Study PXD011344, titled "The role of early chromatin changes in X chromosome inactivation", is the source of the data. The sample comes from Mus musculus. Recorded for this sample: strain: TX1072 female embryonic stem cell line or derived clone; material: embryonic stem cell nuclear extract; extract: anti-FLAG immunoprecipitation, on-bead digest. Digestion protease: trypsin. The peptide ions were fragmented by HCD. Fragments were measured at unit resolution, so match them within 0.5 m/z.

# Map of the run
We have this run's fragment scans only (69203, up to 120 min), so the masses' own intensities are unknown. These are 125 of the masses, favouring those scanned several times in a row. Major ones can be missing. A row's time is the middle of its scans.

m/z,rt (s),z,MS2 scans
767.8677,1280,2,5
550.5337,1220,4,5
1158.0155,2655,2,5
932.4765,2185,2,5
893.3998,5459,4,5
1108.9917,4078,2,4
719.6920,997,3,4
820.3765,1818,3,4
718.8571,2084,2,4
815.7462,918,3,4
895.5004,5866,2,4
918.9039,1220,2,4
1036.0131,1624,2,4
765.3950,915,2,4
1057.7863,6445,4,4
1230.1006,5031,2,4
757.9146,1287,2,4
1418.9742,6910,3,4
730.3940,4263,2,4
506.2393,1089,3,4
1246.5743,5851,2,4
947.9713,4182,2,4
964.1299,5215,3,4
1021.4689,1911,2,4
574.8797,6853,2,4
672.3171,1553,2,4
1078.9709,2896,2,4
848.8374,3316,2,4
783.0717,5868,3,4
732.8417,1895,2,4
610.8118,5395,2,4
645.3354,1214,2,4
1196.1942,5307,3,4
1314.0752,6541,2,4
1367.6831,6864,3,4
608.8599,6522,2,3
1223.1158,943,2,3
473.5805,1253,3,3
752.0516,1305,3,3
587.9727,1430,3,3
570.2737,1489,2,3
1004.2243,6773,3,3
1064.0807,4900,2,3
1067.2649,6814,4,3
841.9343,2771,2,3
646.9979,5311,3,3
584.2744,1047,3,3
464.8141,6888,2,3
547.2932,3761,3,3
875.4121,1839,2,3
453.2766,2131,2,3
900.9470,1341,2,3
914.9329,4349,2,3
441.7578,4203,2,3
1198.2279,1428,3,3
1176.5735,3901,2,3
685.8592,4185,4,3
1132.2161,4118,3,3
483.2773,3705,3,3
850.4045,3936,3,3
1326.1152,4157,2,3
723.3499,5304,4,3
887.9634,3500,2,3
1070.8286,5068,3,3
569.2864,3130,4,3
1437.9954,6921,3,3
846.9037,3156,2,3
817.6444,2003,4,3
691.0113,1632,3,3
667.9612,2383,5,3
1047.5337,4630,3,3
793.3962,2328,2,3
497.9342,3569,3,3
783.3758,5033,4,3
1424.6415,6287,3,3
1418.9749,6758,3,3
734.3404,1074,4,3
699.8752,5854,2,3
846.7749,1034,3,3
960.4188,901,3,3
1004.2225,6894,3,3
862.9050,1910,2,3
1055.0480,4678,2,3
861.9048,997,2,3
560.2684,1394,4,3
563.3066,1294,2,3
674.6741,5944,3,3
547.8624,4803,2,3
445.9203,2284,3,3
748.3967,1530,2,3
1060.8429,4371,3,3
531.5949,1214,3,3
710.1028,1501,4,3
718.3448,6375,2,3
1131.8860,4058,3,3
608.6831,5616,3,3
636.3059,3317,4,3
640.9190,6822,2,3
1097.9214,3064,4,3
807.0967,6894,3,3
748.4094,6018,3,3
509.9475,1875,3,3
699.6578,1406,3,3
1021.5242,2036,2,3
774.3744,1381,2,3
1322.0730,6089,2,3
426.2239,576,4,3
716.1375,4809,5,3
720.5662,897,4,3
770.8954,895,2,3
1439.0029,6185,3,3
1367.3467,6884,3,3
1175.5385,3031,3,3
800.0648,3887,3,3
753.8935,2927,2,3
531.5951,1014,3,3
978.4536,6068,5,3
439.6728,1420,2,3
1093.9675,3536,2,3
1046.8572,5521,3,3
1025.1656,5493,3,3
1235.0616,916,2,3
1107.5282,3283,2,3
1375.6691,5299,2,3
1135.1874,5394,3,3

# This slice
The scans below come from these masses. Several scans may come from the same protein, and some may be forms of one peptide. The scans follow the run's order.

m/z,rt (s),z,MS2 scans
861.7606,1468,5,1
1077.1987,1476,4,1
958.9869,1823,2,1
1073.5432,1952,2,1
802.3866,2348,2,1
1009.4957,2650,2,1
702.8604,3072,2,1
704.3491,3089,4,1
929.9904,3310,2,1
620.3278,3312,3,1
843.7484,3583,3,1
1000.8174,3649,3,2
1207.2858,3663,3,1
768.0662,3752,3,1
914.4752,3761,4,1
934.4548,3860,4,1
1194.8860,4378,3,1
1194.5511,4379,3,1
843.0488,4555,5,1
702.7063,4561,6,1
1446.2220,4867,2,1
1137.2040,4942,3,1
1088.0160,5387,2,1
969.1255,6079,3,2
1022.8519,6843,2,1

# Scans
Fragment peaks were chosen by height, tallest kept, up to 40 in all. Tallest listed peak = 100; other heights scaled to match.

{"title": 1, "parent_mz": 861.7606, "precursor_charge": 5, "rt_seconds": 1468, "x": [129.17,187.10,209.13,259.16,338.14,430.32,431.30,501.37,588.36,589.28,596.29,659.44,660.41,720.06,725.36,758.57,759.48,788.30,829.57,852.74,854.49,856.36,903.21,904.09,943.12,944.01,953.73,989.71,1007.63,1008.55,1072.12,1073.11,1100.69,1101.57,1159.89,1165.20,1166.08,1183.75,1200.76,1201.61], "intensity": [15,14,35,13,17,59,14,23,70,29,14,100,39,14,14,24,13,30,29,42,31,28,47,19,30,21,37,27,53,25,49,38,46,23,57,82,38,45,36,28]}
Call: AHEEEEEEEEENRDEEEGEATTEEDDKEEAVASAPSVK
How sure: high
Source protein: Protein scribble homolog (Scrib, Q80U72)
Explained peaks:
mz,ion
430.32,y4
501.37,y5
588.36,y6
659.44,y7
758.57,y8
829.57,y9
852.74,y16 2+
903.21,y17 2+
209.13,b2
338.14,b3
596.29,b5
725.36,b6
854.49,b7
943.12,b15 2+
1007.63,b16 2+
1072.12,b17 2+
1100.69,b18 2+
1165.20,b19 2+
1200.76,b20 2+
129.17,y1-H2O
431.30,y4 13C
589.28,y6 13C
660.41,y7 13C
759.48,y8 13C

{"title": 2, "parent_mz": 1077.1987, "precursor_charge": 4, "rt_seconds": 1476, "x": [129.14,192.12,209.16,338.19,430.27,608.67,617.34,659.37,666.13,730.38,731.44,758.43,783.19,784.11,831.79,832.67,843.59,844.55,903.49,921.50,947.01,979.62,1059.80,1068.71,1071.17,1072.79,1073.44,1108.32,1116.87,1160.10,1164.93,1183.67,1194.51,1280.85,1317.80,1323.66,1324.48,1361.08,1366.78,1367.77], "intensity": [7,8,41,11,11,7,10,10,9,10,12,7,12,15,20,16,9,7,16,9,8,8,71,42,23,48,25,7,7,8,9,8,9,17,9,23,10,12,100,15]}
Call: AHEEEEEEEEENRDEEEGEATTEEDDKEEAVASAPSVK isolated at M+1
How sure: medium
Source protein: Protein scribble homolog (Scrib, Q80U72), if the peptide is right
Explained peaks:
mz,ion
430.27,y4
659.37,y7
758.43,y8
608.67,y12 2+
666.13,y13 2+
1108.32,y30 3+
1194.51,y32 3+
1323.66,y35 3+
209.16,b2
338.19,b3
1164.93,b19 2+
129.14,y1-H2O
192.12,b2-NH3
1072.79,precursor-H2O 4+

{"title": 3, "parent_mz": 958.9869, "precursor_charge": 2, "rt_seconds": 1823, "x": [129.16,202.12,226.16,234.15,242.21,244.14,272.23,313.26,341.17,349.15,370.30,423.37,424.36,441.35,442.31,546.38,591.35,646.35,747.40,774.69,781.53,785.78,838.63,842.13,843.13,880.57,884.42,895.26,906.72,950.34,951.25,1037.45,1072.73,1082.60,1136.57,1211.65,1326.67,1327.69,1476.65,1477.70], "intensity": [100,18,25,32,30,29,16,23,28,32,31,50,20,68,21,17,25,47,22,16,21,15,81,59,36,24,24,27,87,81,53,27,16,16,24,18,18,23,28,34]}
Call: KIKAPQDVAMEDLEDKS
How sure: high
Source protein: Uncharacterized protein C11orf98 homolog (Q9D937)
Explained peaks:
mz,ion
234.15,y2
349.15,y3
591.35,y5
1037.45,y9
1136.57,y10
1476.65,y13
774.69,y14 2+
838.63,y15 2+
895.26,y16 2+
242.21,b2
370.30,b3
441.35,b4
781.53,b7
880.57,b8
1082.60,b10
1211.65,b11
1326.67,b12
906.72,b16 2+
423.37,b4-H2O
950.34,precursor-H2O 2+
442.31,b4 13C

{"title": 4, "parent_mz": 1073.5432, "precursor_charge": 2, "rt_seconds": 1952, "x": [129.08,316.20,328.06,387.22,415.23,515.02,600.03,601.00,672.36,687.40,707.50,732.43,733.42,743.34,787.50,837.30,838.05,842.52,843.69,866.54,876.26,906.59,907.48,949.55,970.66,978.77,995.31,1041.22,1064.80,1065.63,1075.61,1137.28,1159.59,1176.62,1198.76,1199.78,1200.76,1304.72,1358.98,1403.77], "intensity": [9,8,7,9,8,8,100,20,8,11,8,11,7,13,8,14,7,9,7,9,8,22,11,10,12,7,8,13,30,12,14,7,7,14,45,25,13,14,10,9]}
Call: SPMVEQAVQTSSVDNLNAKK
How sure: fairly high
Source protein: Protein LSM14 homolog B (Lsm14b, Q8CGC4)
Explained peaks:
mz,ion
687.40,y6
1075.61,y10
1176.62,y11
1304.72,y12
1403.77,y13
866.54,y16 2+
316.20,b3
415.23,b4
672.36,b6
743.34,b7
842.52,b8
129.08,y1-H2O
1159.59,y11-NH3
387.22,a4
970.66,b9 or y9-H2O
1064.80,precursor-H2O 2+

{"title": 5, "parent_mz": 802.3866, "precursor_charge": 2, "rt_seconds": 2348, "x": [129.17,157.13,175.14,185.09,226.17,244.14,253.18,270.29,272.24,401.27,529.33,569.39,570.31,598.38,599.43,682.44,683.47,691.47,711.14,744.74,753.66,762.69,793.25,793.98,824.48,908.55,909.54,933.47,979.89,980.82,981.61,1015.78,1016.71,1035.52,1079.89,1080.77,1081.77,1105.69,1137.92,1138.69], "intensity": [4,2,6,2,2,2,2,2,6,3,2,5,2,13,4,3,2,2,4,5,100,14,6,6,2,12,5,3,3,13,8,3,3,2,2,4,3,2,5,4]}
Call: LRMQS[+79.9663]PELPAPER
How sure: high
Source protein: Protein scribble homolog (Scrib, Q80U72)
Explained peaks:
mz,ion
175.14,y1
569.39,y5
682.44,y6
908.55,y8
270.29,b2
529.33,b4
1035.52,b8
157.13,y1-H2O
253.18,b2-NH3
598.38,b5-H3PO4
824.48,b7-H3PO4
753.66,precursor-H3PO4 2+
570.31,y5 13C
599.43,b5-H3PO4 13C
683.47,y6 13C
909.54,y8 13C

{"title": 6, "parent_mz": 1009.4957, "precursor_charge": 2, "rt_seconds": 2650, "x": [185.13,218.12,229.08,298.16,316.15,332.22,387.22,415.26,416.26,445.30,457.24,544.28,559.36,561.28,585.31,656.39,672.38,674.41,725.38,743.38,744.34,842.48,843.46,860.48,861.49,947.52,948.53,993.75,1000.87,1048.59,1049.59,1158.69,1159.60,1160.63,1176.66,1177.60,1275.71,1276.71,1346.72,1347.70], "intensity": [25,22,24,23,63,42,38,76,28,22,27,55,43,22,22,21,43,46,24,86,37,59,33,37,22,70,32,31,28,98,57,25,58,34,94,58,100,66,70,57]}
Against scan 4, the neutral mass is about 128.09 Da lighter. The peaks in common include that scan's b3, b4, b6, b7 and b8. Shifted by that mass: that scan's y6 to 559.36 (y5 here), y10 to 947.52 (y9 here), y11 to 1048.59 (y10 here), y12 to 1176.66 (y11 here), y13 to 1275.71 (y12 here).
Call: SPMVEQAVQTSSVDNLNAK
How sure: high
Source protein: Protein LSM14 homolog B (Lsm14b, Q8CGC4)
Explained peaks:
mz,ion
218.12,y2
332.22,y3
445.30,y4
559.36,y5
674.41,y6
860.48,y8
947.52,y9
1048.59,y10
1176.66,y11
1275.71,y12
1346.72,y13
185.13,b2
316.15,b3
415.26,b4
544.28,b5
672.38,b6
743.38,b7
842.48,b8
656.39,y6-H2O
298.16,b3-H2O
725.38,b7-H2O
387.22,a4
1158.69,b11 or y11-H2O
1000.87,precursor-H2O 2+
416.26,b4 13C
744.34,b7 13C
843.46,b8 13C
861.49,y8 13C
948.53,y9 13C
1049.59,y10 13C
1177.60,y11 13C
1276.71,y12 13C
1347.70,y13 13C

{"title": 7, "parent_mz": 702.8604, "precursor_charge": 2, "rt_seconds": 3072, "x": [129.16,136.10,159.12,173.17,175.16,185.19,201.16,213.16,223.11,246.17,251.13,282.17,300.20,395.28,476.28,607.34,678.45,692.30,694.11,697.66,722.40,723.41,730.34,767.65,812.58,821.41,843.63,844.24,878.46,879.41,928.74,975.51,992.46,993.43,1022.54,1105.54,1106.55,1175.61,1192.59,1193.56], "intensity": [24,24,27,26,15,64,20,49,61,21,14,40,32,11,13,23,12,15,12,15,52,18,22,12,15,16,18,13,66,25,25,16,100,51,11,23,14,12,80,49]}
Call: VLSINGVDMTEAR
How sure: high
Source protein: Protein scribble homolog (Scrib, Q80U72)
Explained peaks:
mz,ion
175.16,y1
246.17,y2
476.28,y4
607.34,y5
722.40,y6
821.41,y7
878.46,y8
992.46,y9
1105.54,y10
1192.59,y11
213.16,b2
300.20,b3
975.51,y9-NH3
1175.61,y11-NH3
282.17,b3-H2O
395.28,b4-H2O
185.19,a2
694.11,precursor-H2O 2+
723.41,y6 13C
879.41,y8 13C
993.43,y9 13C
1106.55,y10 13C
1193.56,y11 13C

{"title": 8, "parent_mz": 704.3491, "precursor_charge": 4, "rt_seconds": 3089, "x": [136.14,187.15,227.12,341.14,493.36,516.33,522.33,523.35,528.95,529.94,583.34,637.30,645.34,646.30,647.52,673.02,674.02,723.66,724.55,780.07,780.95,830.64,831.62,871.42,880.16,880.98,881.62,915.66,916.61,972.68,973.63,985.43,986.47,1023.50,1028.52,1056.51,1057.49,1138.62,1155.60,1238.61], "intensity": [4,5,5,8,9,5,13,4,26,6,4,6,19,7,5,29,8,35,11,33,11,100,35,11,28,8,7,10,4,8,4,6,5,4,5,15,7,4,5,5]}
Call: ERMVEPENAVTITPLRPEDDYSPR
How sure: high
Source protein: Protein scribble homolog (Scrib, Q80U72)
Explained peaks:
mz,ion
522.33,y4
637.30,y5
673.02,y11 2+
723.66,y12 2+
780.07,y13 2+
830.64,y14 2+
880.16,y15 2+
915.66,y16 2+
972.68,y17 2+
516.33,b4
645.34,b5
871.42,b7
985.43,b8
493.36,b8 2+
1056.51,b9
528.95,b9 2+
1155.60,b10
341.14,y3-H2O
1238.61,b11-H2O
136.14,immonium Y
523.35,y4 13C
646.30,b5 13C
1057.49,b9 13C

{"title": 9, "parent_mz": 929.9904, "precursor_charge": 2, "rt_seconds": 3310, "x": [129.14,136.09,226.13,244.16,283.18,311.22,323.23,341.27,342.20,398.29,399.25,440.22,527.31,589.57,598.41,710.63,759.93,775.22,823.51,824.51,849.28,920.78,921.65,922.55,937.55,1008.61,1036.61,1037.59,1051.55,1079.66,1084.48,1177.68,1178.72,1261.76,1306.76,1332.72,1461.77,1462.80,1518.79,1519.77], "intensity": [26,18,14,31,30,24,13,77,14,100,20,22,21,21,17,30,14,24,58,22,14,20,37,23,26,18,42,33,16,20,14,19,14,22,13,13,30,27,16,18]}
Call: YFELEVRVPQAEGPPK
How sure: high
Source protein: Protein scribble homolog (Scrib, Q80U72)
Explained peaks:
mz,ion
244.16,y2
341.27,y3
398.29,y4
527.31,y5
598.41,y6
823.51,y8
922.55,y9
1177.68,y11
589.57,y11 2+
1306.76,y12
710.63,y13 2+
775.22,y14 2+
311.22,b2
440.22,b3
937.55,b7
1036.61,b8
1261.76,b10
1332.72,b11
1461.77,b12
1518.79,b13
759.93,b13 2+
129.14,y1-H2O
226.13,y2-H2O
323.23,y3-H2O
283.18,a2
1008.61,a8
920.78,precursor-H2O 2+
399.25,y4 13C
824.51,y8 13C
1037.59,b8 13C
1178.72,y11 13C
1462.80,b12 13C
1519.77,b13 13C

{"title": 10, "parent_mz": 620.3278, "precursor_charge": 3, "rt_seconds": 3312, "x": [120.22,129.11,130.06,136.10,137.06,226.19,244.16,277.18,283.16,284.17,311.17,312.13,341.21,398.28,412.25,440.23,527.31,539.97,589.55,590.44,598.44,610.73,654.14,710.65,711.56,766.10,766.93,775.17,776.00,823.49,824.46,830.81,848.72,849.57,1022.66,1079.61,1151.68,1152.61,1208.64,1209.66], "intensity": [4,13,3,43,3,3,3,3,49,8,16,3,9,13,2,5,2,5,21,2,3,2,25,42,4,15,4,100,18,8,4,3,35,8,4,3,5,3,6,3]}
The same neutral mass as scan 9, in a different charge state and at about the same time. The peaks in common include that scan's y3, y4, y5, y6, y8, y11 2+, y13 2+ and y14 2+.
Call: YFELEVRVPQAEGPPK
How sure: high
Source protein: Protein scribble homolog (Scrib, Q80U72)
Explained peaks:
mz,ion
244.16,y2
341.21,y3
398.28,y4
527.31,y5
598.44,y6
823.49,y8
539.97,y10 2+
589.55,y11 2+
654.14,y12 2+
710.65,y13 2+
775.17,y14 2+
848.72,y15 2+
311.17,b2
440.23,b3
277.18,b4 2+
129.11,y1-H2O
226.19,y2-H2O
766.10,y14-H2O 2+
283.16,a2
120.22,immonium F
136.10,immonium Y
824.46,y8 13C

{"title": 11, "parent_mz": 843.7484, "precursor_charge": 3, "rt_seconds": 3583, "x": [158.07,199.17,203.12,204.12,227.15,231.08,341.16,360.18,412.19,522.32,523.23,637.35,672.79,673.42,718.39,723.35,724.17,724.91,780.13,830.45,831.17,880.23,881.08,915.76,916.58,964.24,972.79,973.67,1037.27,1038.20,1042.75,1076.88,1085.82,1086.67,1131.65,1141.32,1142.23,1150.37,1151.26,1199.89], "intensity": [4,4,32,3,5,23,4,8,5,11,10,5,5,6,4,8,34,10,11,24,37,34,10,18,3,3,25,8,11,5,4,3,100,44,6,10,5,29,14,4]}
Relative to scan 8, this peptide measures about 285.14 Da lighter. Shared peaks include that scan's y5, y11 2+, y12 2+, y13 2+, y14 2+, y15 2+, y16 2+ and y17 2+. Moved by the same mass: that scan's b4 to 231.08 (b2 here), b5 to 360.18 (b3 here).
Call: MVEPENAVTITPLRPEDDYSPR
How sure: high
Source protein: Protein scribble homolog (Scrib, Q80U72)
Explained peaks:
mz,ion
522.32,y4
637.35,y5
672.79,y11 2+
723.35,y12 2+
780.13,y13 2+
830.45,y14 2+
880.23,y15 2+
915.76,y16 2+
972.79,y17 2+
1037.27,y18 2+
1085.82,y19 2+
724.17,y19 3+
1150.37,y20 2+
1199.89,y21 2+
231.08,b2
360.18,b3
158.07,y1-NH3
341.16,y3-H2O
1141.32,y20-H2O 2+
203.12,a2

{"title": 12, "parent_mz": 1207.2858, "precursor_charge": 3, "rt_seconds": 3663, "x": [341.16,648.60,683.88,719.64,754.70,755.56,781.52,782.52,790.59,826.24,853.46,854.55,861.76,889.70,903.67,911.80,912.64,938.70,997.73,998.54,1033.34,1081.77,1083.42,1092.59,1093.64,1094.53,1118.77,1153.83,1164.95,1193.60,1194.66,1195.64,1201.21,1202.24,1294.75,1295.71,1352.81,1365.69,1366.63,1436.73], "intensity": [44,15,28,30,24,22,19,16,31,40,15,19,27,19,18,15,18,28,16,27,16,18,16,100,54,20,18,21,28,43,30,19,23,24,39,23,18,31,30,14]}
Call: EKLAQQQANAAAAAAAAAATATSTAATTPAAAAQQNPPK isolated at M+1
How sure: medium
Lower-ranked matches: EKLAQQ[+0.9840]QANAAAAAAAAAATATSTAATTPAAAAQQNPPK (very low); EKLAQ[+0.9840]QQANAAAAAAAAAATATSTAATTPAAAAQQNPPK (very low); EKLAQQQ[+0.9840]ANAAAAAAAAAATATSTAATTPAAAAQQNPPK (very low)
Source protein: F-box-like/WD repeat-containing protein TBL1X (Tbl1x, Q9QXE7)
Explained peaks under the best match:
mz,ion
341.16,y3
853.46,y8
1092.59,y11
1193.60,y12
1294.75,y13
1365.69,y14
1436.73,y15
648.60,b13 2+
719.64,b15 2+
790.59,b17 2+
861.76,b19 2+
911.80,b20 2+
1352.81,y31-H2O 2+
938.70,b21-H2O 2+
826.24,b7 or b18 2+
1118.77,b25-H2O 2+ or y25-NH3 2+
1201.21,precursor-H2O 3+
1093.64,y11 13C
1194.66,y12 13C

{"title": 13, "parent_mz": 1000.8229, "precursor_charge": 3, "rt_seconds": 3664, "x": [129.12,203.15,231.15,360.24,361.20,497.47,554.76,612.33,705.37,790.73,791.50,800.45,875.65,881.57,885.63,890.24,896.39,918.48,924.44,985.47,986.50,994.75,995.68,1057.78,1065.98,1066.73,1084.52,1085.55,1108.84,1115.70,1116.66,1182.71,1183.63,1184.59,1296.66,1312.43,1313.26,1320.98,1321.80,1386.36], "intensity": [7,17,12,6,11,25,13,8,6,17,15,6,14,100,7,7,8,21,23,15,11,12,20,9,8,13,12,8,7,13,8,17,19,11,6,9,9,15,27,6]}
Relative to scan 11, this peptide measures about 471.22 Da heavier. The peaks in common include that scan's b2 and b3. Shifted by that mass, divided by the ion's charge: scan 11's y14 2+ to 1065.98 (y17 2+ here), y15 2+ to 1115.70 (y18 2+ here), y19 3+ to 881.57 (y22 3+ here).
Call: MVEPENAVTITPLRPEDDYSPREWR
How sure: fairly high
Source protein: Protein scribble homolog (Scrib, Q80U72)
Explained peaks:
mz,ion
361.20,y2
497.47,y7 2+
554.76,y8 2+
612.33,y9 2+
1065.98,y17 2+
1115.70,y18 2+
881.57,y22 3+
924.44,y23 3+
231.15,b2
360.24,b3
1084.52,b10
995.68,b18-H2O 2+
203.15,a2
1312.43,y22-H2O 2+ or b23-NH3 2+
1320.98,b23 2+ or y22 2+
1085.55,b10 13C

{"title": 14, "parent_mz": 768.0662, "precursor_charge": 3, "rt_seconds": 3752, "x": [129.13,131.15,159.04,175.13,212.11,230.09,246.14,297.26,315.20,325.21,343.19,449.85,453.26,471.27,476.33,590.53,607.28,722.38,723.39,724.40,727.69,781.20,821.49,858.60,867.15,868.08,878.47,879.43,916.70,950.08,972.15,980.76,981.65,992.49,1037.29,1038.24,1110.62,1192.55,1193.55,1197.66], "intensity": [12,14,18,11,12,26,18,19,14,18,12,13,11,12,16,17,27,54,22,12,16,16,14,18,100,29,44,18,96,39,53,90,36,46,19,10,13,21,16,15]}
Relative to scan 7, this peptide measures about 897.47 Da heavier. Recurring here: scan 7's y2, y4, y5, y6, y7, y8, y9 and y11. Moved by the same mass: scan 7's b2 to 1110.62 (b11 here), b3 to 1197.66 (b12 here).
Call: AGTLQVGDRVLSINGVDMTEAR
How sure: high
Source protein: Protein scribble homolog (Scrib, Q80U72)
Explained peaks:
mz,ion
175.13,y1
246.14,y2
476.33,y4
607.28,y5
722.38,y6
821.49,y7
878.47,y8
992.49,y9
1192.55,y11
781.20,y14 2+
867.15,y16 2+
916.70,y17 2+
980.76,y18 2+
1037.29,y19 2+
129.13,b2
230.09,b3
343.19,b4
471.27,b5
449.85,b9 2+
1110.62,b11
1197.66,b12
212.11,b3-H2O
325.21,b4-H2O
453.26,b5-H2O
590.53,b12-H2O 2+
315.20,a4
723.39,y6 13C
879.43,y8 13C
1193.55,y11 13C

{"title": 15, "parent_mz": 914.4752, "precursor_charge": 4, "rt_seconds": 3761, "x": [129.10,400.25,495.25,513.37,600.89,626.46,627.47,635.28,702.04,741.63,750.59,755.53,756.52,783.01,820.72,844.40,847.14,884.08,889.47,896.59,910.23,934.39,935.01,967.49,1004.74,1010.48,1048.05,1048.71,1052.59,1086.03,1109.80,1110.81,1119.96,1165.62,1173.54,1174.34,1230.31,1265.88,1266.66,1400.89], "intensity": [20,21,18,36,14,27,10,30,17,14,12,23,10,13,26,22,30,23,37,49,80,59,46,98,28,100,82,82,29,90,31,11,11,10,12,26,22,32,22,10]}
Call: VGDKLLEVNGVALQDAEHHEAVEALRGAGAAVQMR isolated at M+1
How sure: very low
Lower-ranked matches: VGDKLLEVNGVALQDAEHHEAVEALRGAGAAVQ[+0.9840]MR (very low); VGDKLLEVN[+0.9840]GVALQDAEHHEAVEALRGAGAAVQMR (very low)
Source protein: Protein scribble homolog (Scrib, Q80U72), if the peptide is right
Explained peaks under the best match:
mz,ion
600.89,y12 2+
750.59,y15 2+
635.28,y18 3+
702.04,y20 3+
1109.80,y21 2+
1173.54,y22 2+
783.01,y22 3+
1230.31,y23 2+
820.72,y23 3+
1265.88,y24 2+
844.40,y24 3+
896.59,y26 3+
1400.89,y27 2+
934.39,y27 3+
967.49,y28 3+
1010.48,y29 3+
1048.05,y30 3+
1086.03,y31 3+
400.25,b4
513.37,b5
626.46,b6
755.53,b7
495.25,b5-H2O
129.10,a2
627.47,b6 13C
756.52,b7 13C

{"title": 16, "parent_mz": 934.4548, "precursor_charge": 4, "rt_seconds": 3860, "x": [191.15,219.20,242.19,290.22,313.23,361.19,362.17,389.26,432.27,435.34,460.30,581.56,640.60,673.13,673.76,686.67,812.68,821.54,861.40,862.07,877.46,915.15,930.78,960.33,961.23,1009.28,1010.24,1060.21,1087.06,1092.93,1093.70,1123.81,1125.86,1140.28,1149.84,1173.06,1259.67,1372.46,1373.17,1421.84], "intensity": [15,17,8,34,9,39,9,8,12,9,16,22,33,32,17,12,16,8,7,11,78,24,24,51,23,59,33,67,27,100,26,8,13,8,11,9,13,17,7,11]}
Call: AFAAVPTVHPPENSATQPPTPGPAAS[+79.9663]PEQLSFRER
How sure: medium
Source protein: Protein scribble homolog (Scrib, Q80U72), if the peptide is right
Explained peaks:
mz,ion
581.56,y9 2+
861.40,y15 2+
1009.28,y18 2+
673.13,y18 3+
1123.81,y20 2+
1259.67,y23 2+
1125.86,y31 3+
1173.06,y33 3+
219.20,b2
290.22,b3
361.19,b4
1140.28,y33-H3PO4 3+
191.15,a2
432.27,a5
460.30,y3 or b5
640.60,y17 3+ or y18-H3PO4 3+
960.33,y17 2+ or y18-H3PO4 2+
1060.21,y29 3+ or y30-H3PO4 3+
1092.93,y30 3+ or y31-H3PO4 3+
1372.46,y26-H3PO4 2+ or y25 2+
362.17,b4 13C

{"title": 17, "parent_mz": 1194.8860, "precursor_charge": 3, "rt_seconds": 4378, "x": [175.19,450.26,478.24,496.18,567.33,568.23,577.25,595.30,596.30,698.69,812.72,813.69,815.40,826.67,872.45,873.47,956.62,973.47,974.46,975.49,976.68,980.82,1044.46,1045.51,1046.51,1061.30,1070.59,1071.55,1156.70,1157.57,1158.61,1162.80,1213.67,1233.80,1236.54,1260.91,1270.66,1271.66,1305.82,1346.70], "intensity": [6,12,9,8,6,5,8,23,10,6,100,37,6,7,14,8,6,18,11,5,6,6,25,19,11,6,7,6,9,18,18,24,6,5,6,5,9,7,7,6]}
Call: EGGHDVPSNKDVTSLDWNSDGTLLATGSYDGFAR isolated at M+1
How sure: medium
Lower-ranked matches: EGGHDVPSN[+0.9840]KDVTSLDWNSDGTLLATGSYDGFAR (very low); EGGHDVPSNKDVTSLDWN[+0.9840]SDGTLLATGSYDGFAR (very low)
Source protein: F-box-like/WD repeat-containing protein TBL1X (Tbl1x, Q9QXE7)
Explained peaks under the best match:
mz,ion
175.19,y1
450.26,y4
815.40,y7
872.45,y8
973.47,y9
1044.46,y10
1157.57,y11
1270.66,y12
496.18,b5
595.30,b6
826.67,b16 2+
976.68,b18 2+
1156.70,b22 2+
577.25,b6-H2O
1346.70,b26-H2O 2+
567.33,a6
478.24,b5-H2O or y9-H2O 2+
596.30,b6 13C
873.47,y8 13C
974.46,y9 13C
1045.51,y10 13C
1271.66,y12 13C

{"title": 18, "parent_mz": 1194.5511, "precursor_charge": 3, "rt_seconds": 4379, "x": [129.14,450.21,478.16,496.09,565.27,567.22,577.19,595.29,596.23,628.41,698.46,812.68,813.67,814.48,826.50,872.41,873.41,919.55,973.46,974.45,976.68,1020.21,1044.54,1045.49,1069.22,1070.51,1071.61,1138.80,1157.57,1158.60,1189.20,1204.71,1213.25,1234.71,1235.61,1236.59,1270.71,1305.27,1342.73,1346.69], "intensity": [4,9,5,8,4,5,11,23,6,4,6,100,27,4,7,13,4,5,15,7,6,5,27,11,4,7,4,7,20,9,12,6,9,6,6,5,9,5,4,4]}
Call: EGGHDVPSNKDVTSLDWNSDGTLLATGSYDGFAR
How sure: fairly high
Source protein: F-box-like/WD repeat-containing protein TBL1X (Tbl1x, Q9QXE7)
Explained peaks:
mz,ion
450.21,y4
565.27,y5
872.41,y8
973.46,y9
1044.54,y10
1157.57,y11
1270.71,y12
496.09,b5
595.29,b6
1235.61,b12
826.50,b16 2+
919.55,b17 2+
976.68,b18 2+
1020.21,b19 2+
1213.25,b23 2+
1305.27,b25 2+
478.16,b5-H2O
577.19,b6-H2O
1346.69,b26-H2O 2+
567.22,a6
596.23,b6 13C
873.41,y8 13C
974.45,y9 13C
1045.49,y10 13C
1158.60,y11 13C
1236.59,b12 13C

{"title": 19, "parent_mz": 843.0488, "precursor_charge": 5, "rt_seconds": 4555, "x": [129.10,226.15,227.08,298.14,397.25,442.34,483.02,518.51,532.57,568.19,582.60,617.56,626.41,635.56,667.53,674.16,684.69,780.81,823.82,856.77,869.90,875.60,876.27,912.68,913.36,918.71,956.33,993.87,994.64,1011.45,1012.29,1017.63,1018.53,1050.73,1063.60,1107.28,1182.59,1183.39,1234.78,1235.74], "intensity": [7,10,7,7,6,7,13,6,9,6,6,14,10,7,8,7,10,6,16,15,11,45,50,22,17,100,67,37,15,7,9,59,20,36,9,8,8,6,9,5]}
Call: ISKLPQPEAVVALLQGVQTDREGPTAGWHNGPHTPWAPR
How sure: fairly high
Source protein: Protein scribble homolog (Scrib, Q80U72)
Explained peaks:
mz,ion
626.41,y5
635.56,y11 2+
780.81,y21 3+
1234.78,y22 2+
823.82,y22 3+
856.77,y23 3+
993.87,y27 3+
1017.63,y28 3+
1107.28,y31 3+
1182.59,y33 3+
442.34,b4
667.53,b6
483.02,b9 2+
1063.60,b10
532.57,b10 2+
617.56,b12 2+
674.16,b13 2+
875.60,y24 3+ or b8-H2O

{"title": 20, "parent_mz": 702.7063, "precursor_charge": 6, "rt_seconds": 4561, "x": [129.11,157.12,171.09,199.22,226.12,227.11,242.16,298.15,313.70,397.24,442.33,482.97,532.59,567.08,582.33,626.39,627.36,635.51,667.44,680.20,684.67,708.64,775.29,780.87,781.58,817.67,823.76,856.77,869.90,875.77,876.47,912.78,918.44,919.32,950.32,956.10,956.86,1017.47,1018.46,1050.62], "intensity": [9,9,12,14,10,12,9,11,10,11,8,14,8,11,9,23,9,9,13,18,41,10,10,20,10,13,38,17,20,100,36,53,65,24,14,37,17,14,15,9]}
The same neutral mass as scan 19, at another charge and at about the same time. Recurring here: that scan's b9 2+, b10 2+, y5, y11 2+, y21 3+, y22 3+, y23 3+ and y28 3+.
Call: ISKLPQPEAVVALLQGVQTDREGPTAGWHNGPHTPWAPR
How sure: fairly high
Source protein: Protein scribble homolog (Scrib, Q80U72)
Explained peaks:
mz,ion
626.39,y5
313.70,y5 2+
1018.46,y9
567.08,y10 2+
635.51,y11 2+
780.87,y21 3+
823.76,y22 3+
856.77,y23 3+
875.77,y24 3+
918.44,y25 3+
956.10,y26 3+
1017.47,y28 3+
442.33,b4
667.44,b6
482.97,b9 2+
532.59,b10 2+
157.12,y1-H2O
876.47,b8-NH3
627.36,y5 13C

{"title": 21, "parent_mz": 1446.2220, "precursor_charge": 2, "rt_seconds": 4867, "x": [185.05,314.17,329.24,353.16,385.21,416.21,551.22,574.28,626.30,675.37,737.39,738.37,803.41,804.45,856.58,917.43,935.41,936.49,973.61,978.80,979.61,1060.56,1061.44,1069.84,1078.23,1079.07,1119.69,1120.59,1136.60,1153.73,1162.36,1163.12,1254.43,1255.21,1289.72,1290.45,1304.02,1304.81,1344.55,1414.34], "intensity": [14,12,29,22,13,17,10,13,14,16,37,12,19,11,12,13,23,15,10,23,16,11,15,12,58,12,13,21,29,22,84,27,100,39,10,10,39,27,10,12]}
Call: LAEAPSPAPTPSPTPLEDFGLQTSASPGR
How sure: high
Source protein: Protein scribble homolog (Scrib, Q80U72)
Explained peaks:
mz,ion
329.24,y3
416.21,y4
574.28,y6
675.37,y7
803.41,y8
973.61,y10
1120.59,y11
1078.23,y21 2+
1162.36,y23 2+
1254.43,y25 2+
185.05,b2
314.17,b3
385.21,b4
737.39,b8
935.41,b10
1119.69,b12
551.22,b6-H2O
917.43,b10-H2O
1289.72,y26 2+ or a14
738.37,b8 13C
804.45,y8 13C
936.49,b10 13C

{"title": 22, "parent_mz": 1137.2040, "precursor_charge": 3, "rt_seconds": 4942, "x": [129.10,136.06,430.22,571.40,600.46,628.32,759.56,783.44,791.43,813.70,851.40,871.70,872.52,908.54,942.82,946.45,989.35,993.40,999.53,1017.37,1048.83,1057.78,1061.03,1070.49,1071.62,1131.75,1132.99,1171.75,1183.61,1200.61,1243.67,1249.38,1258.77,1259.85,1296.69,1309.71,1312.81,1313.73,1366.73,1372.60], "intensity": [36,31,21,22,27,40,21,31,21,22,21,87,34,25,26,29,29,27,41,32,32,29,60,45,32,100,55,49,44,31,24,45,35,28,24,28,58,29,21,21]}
Call: TFQGHTNEVNAIKWDPSGMLLASCSDDMTLK
How sure: fairly high
Source protein: F-box-like/WD repeat-containing protein TBL1X (Tbl1x, Q9QXE7)
Explained peaks:
mz,ion
999.53,y9
1070.49,y10
1183.61,y11
1296.69,y12
571.40,b5
600.46,b11 2+
871.70,b15 2+
1057.78,b19 2+
1017.37,b28 3+
129.10,y1-H2O
791.43,y7-H2O
1312.81,y24 2+ or b12
1071.62,y10 13C

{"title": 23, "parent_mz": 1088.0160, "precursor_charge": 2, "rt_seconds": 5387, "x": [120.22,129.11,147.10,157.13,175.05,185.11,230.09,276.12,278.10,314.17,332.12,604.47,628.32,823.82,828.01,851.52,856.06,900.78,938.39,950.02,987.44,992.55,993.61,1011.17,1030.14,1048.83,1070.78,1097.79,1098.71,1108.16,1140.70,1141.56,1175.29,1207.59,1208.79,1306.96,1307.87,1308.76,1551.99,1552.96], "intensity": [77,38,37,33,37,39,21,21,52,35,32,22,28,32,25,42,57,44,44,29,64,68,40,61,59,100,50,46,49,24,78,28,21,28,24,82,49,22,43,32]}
Call: no reliable match

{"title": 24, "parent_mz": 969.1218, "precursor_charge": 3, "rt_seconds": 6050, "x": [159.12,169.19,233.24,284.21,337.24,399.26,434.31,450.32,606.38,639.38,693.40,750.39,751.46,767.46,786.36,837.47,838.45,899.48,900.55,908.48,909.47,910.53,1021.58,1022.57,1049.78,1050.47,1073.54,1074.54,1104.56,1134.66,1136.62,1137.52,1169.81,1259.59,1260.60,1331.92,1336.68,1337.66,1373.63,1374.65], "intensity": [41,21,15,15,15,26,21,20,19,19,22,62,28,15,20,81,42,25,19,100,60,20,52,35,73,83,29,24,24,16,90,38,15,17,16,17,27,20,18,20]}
Call: GHESEVFICAWNPVSDLLASGSGDSTAR
How sure: high
Source protein: F-box-like/WD repeat-containing protein TBL1X (Tbl1x, Q9QXE7) (or a close relative)
Explained peaks:
mz,ion
434.31,y4
606.38,y6
693.40,y7
750.39,y8
837.47,y9
908.48,y10
1021.58,y11
1134.66,y12
1336.68,y14
639.38,b6
786.36,b7
899.48,b8
450.32,b8 2+
1073.54,b10
1259.59,b11
1373.63,b12
159.12,immonium W
751.46,y8 13C
838.45,y9 13C
909.47,y10 13C
1022.57,y11 13C
1074.54,b10 13C
1260.60,b11 13C
1337.66,y14 13C

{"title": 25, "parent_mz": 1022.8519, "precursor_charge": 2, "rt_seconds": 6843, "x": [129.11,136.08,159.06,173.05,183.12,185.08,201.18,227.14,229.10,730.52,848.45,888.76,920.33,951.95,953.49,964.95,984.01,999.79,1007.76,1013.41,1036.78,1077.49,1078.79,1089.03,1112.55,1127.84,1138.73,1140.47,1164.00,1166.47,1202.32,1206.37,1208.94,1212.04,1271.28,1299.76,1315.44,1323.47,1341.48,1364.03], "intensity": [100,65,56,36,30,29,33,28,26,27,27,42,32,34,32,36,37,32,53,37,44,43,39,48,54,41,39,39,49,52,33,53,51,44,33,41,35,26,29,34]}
Call: unidentified

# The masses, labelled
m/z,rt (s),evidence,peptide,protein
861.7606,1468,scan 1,AHEEEEEEEEENRDEEEGEATTEEDDKEEAVASAPSVK,Scrib
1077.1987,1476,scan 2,AHEEEEEEEEENRDEEEGEATTEEDDKEEAVASAPSVK isolated at M+1 (uncertain),"Scrib, if the peptide is right"
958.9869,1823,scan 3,KIKAPQDVAMEDLEDKS,Uncharacterized protein C11orf98 homolog (Q9D937)
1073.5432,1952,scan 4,SPMVEQAVQTSSVDNLNAKK,Lsm14b
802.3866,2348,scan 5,LRMQS[+79.9663]PELPAPER,Scrib
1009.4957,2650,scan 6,SPMVEQAVQTSSVDNLNAK,Lsm14b
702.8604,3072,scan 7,VLSINGVDMTEAR,Scrib
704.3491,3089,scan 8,ERMVEPENAVTITPLRPEDDYSPR,Scrib
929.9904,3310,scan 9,YFELEVRVPQAEGPPK,Scrib
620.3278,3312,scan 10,YFELEVRVPQAEGPPK,Scrib
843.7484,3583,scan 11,MVEPENAVTITPLRPEDDYSPR,Scrib
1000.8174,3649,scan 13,MVEPENAVTITPLRPEDDYSPREWR,Scrib
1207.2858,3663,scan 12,EKLAQQQANAAAAAAAAAATATSTAATTPAAAAQQNPPK isolated at M+1 (modification uncertain),Tbl1x
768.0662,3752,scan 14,AGTLQVGDRVLSINGVDMTEAR,Scrib
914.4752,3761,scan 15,VGDKLLEVNGVALQDAEHHEAVEALRGAGAAVQMR isolated at M+1 (only a guess),"Scrib, if the peptide is right"
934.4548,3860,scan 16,AFAAVPTVHPPENSATQPPTPGPAAS[+79.9663]PEQLSFRER (uncertain),"Scrib, if the peptide is right"
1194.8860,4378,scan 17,EGGHDVPSNKDVTSLDWNSDGTLLATGSYDGFAR isolated at M+1 (modification uncertain),Tbl1x
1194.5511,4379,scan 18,EGGHDVPSNKDVTSLDWNSDGTLLATGSYDGFAR,Tbl1x
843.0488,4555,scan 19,ISKLPQPEAVVALLQGVQTDREGPTAGWHNGPHTPWAPR,Scrib
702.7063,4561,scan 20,ISKLPQPEAVVALLQGVQTDREGPTAGWHNGPHTPWAPR,Scrib
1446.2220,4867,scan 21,LAEAPSPAPTPSPTPLEDFGLQTSASPGR,Scrib
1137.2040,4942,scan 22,TFQGHTNEVNAIKWDPSGMLLASCSDDMTLK,Tbl1x
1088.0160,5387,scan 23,not assigned,-
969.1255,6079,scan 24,GHESEVFICAWNPVSDLLASGSGDSTAR,Tbl1x (or a close relative)
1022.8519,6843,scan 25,not assigned,-

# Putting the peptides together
- Scans 1, 5, 7, 8, 9, 10, 11, 13, 14, 19, 20 and 21: 10 peptides of Protein scribble homolog (Scrib, Q80U72). These scans cover residues 615-691, 800-826, 892-913, 1371-1386, 1481-1493 and 1546-1574 of its 1665 residues. Scans 2, 15 and 16 may belong here too.
- Scans 4 and 6: 2 peptides of Protein LSM14 homolog B (Lsm14b, Q8CGC4). These scans cover residues 154-173 of its 385 residues.
- Scans 12, 17, 18, 22 and 24: 4 peptides of F-box-like/WD repeat-containing protein TBL1X (Tbl1x, Q9QXE7). These scans cover residues 101-139, 180-207, 230-263 and 357-387 of its 527 residues. 1 of the peptides could also come from a close relative.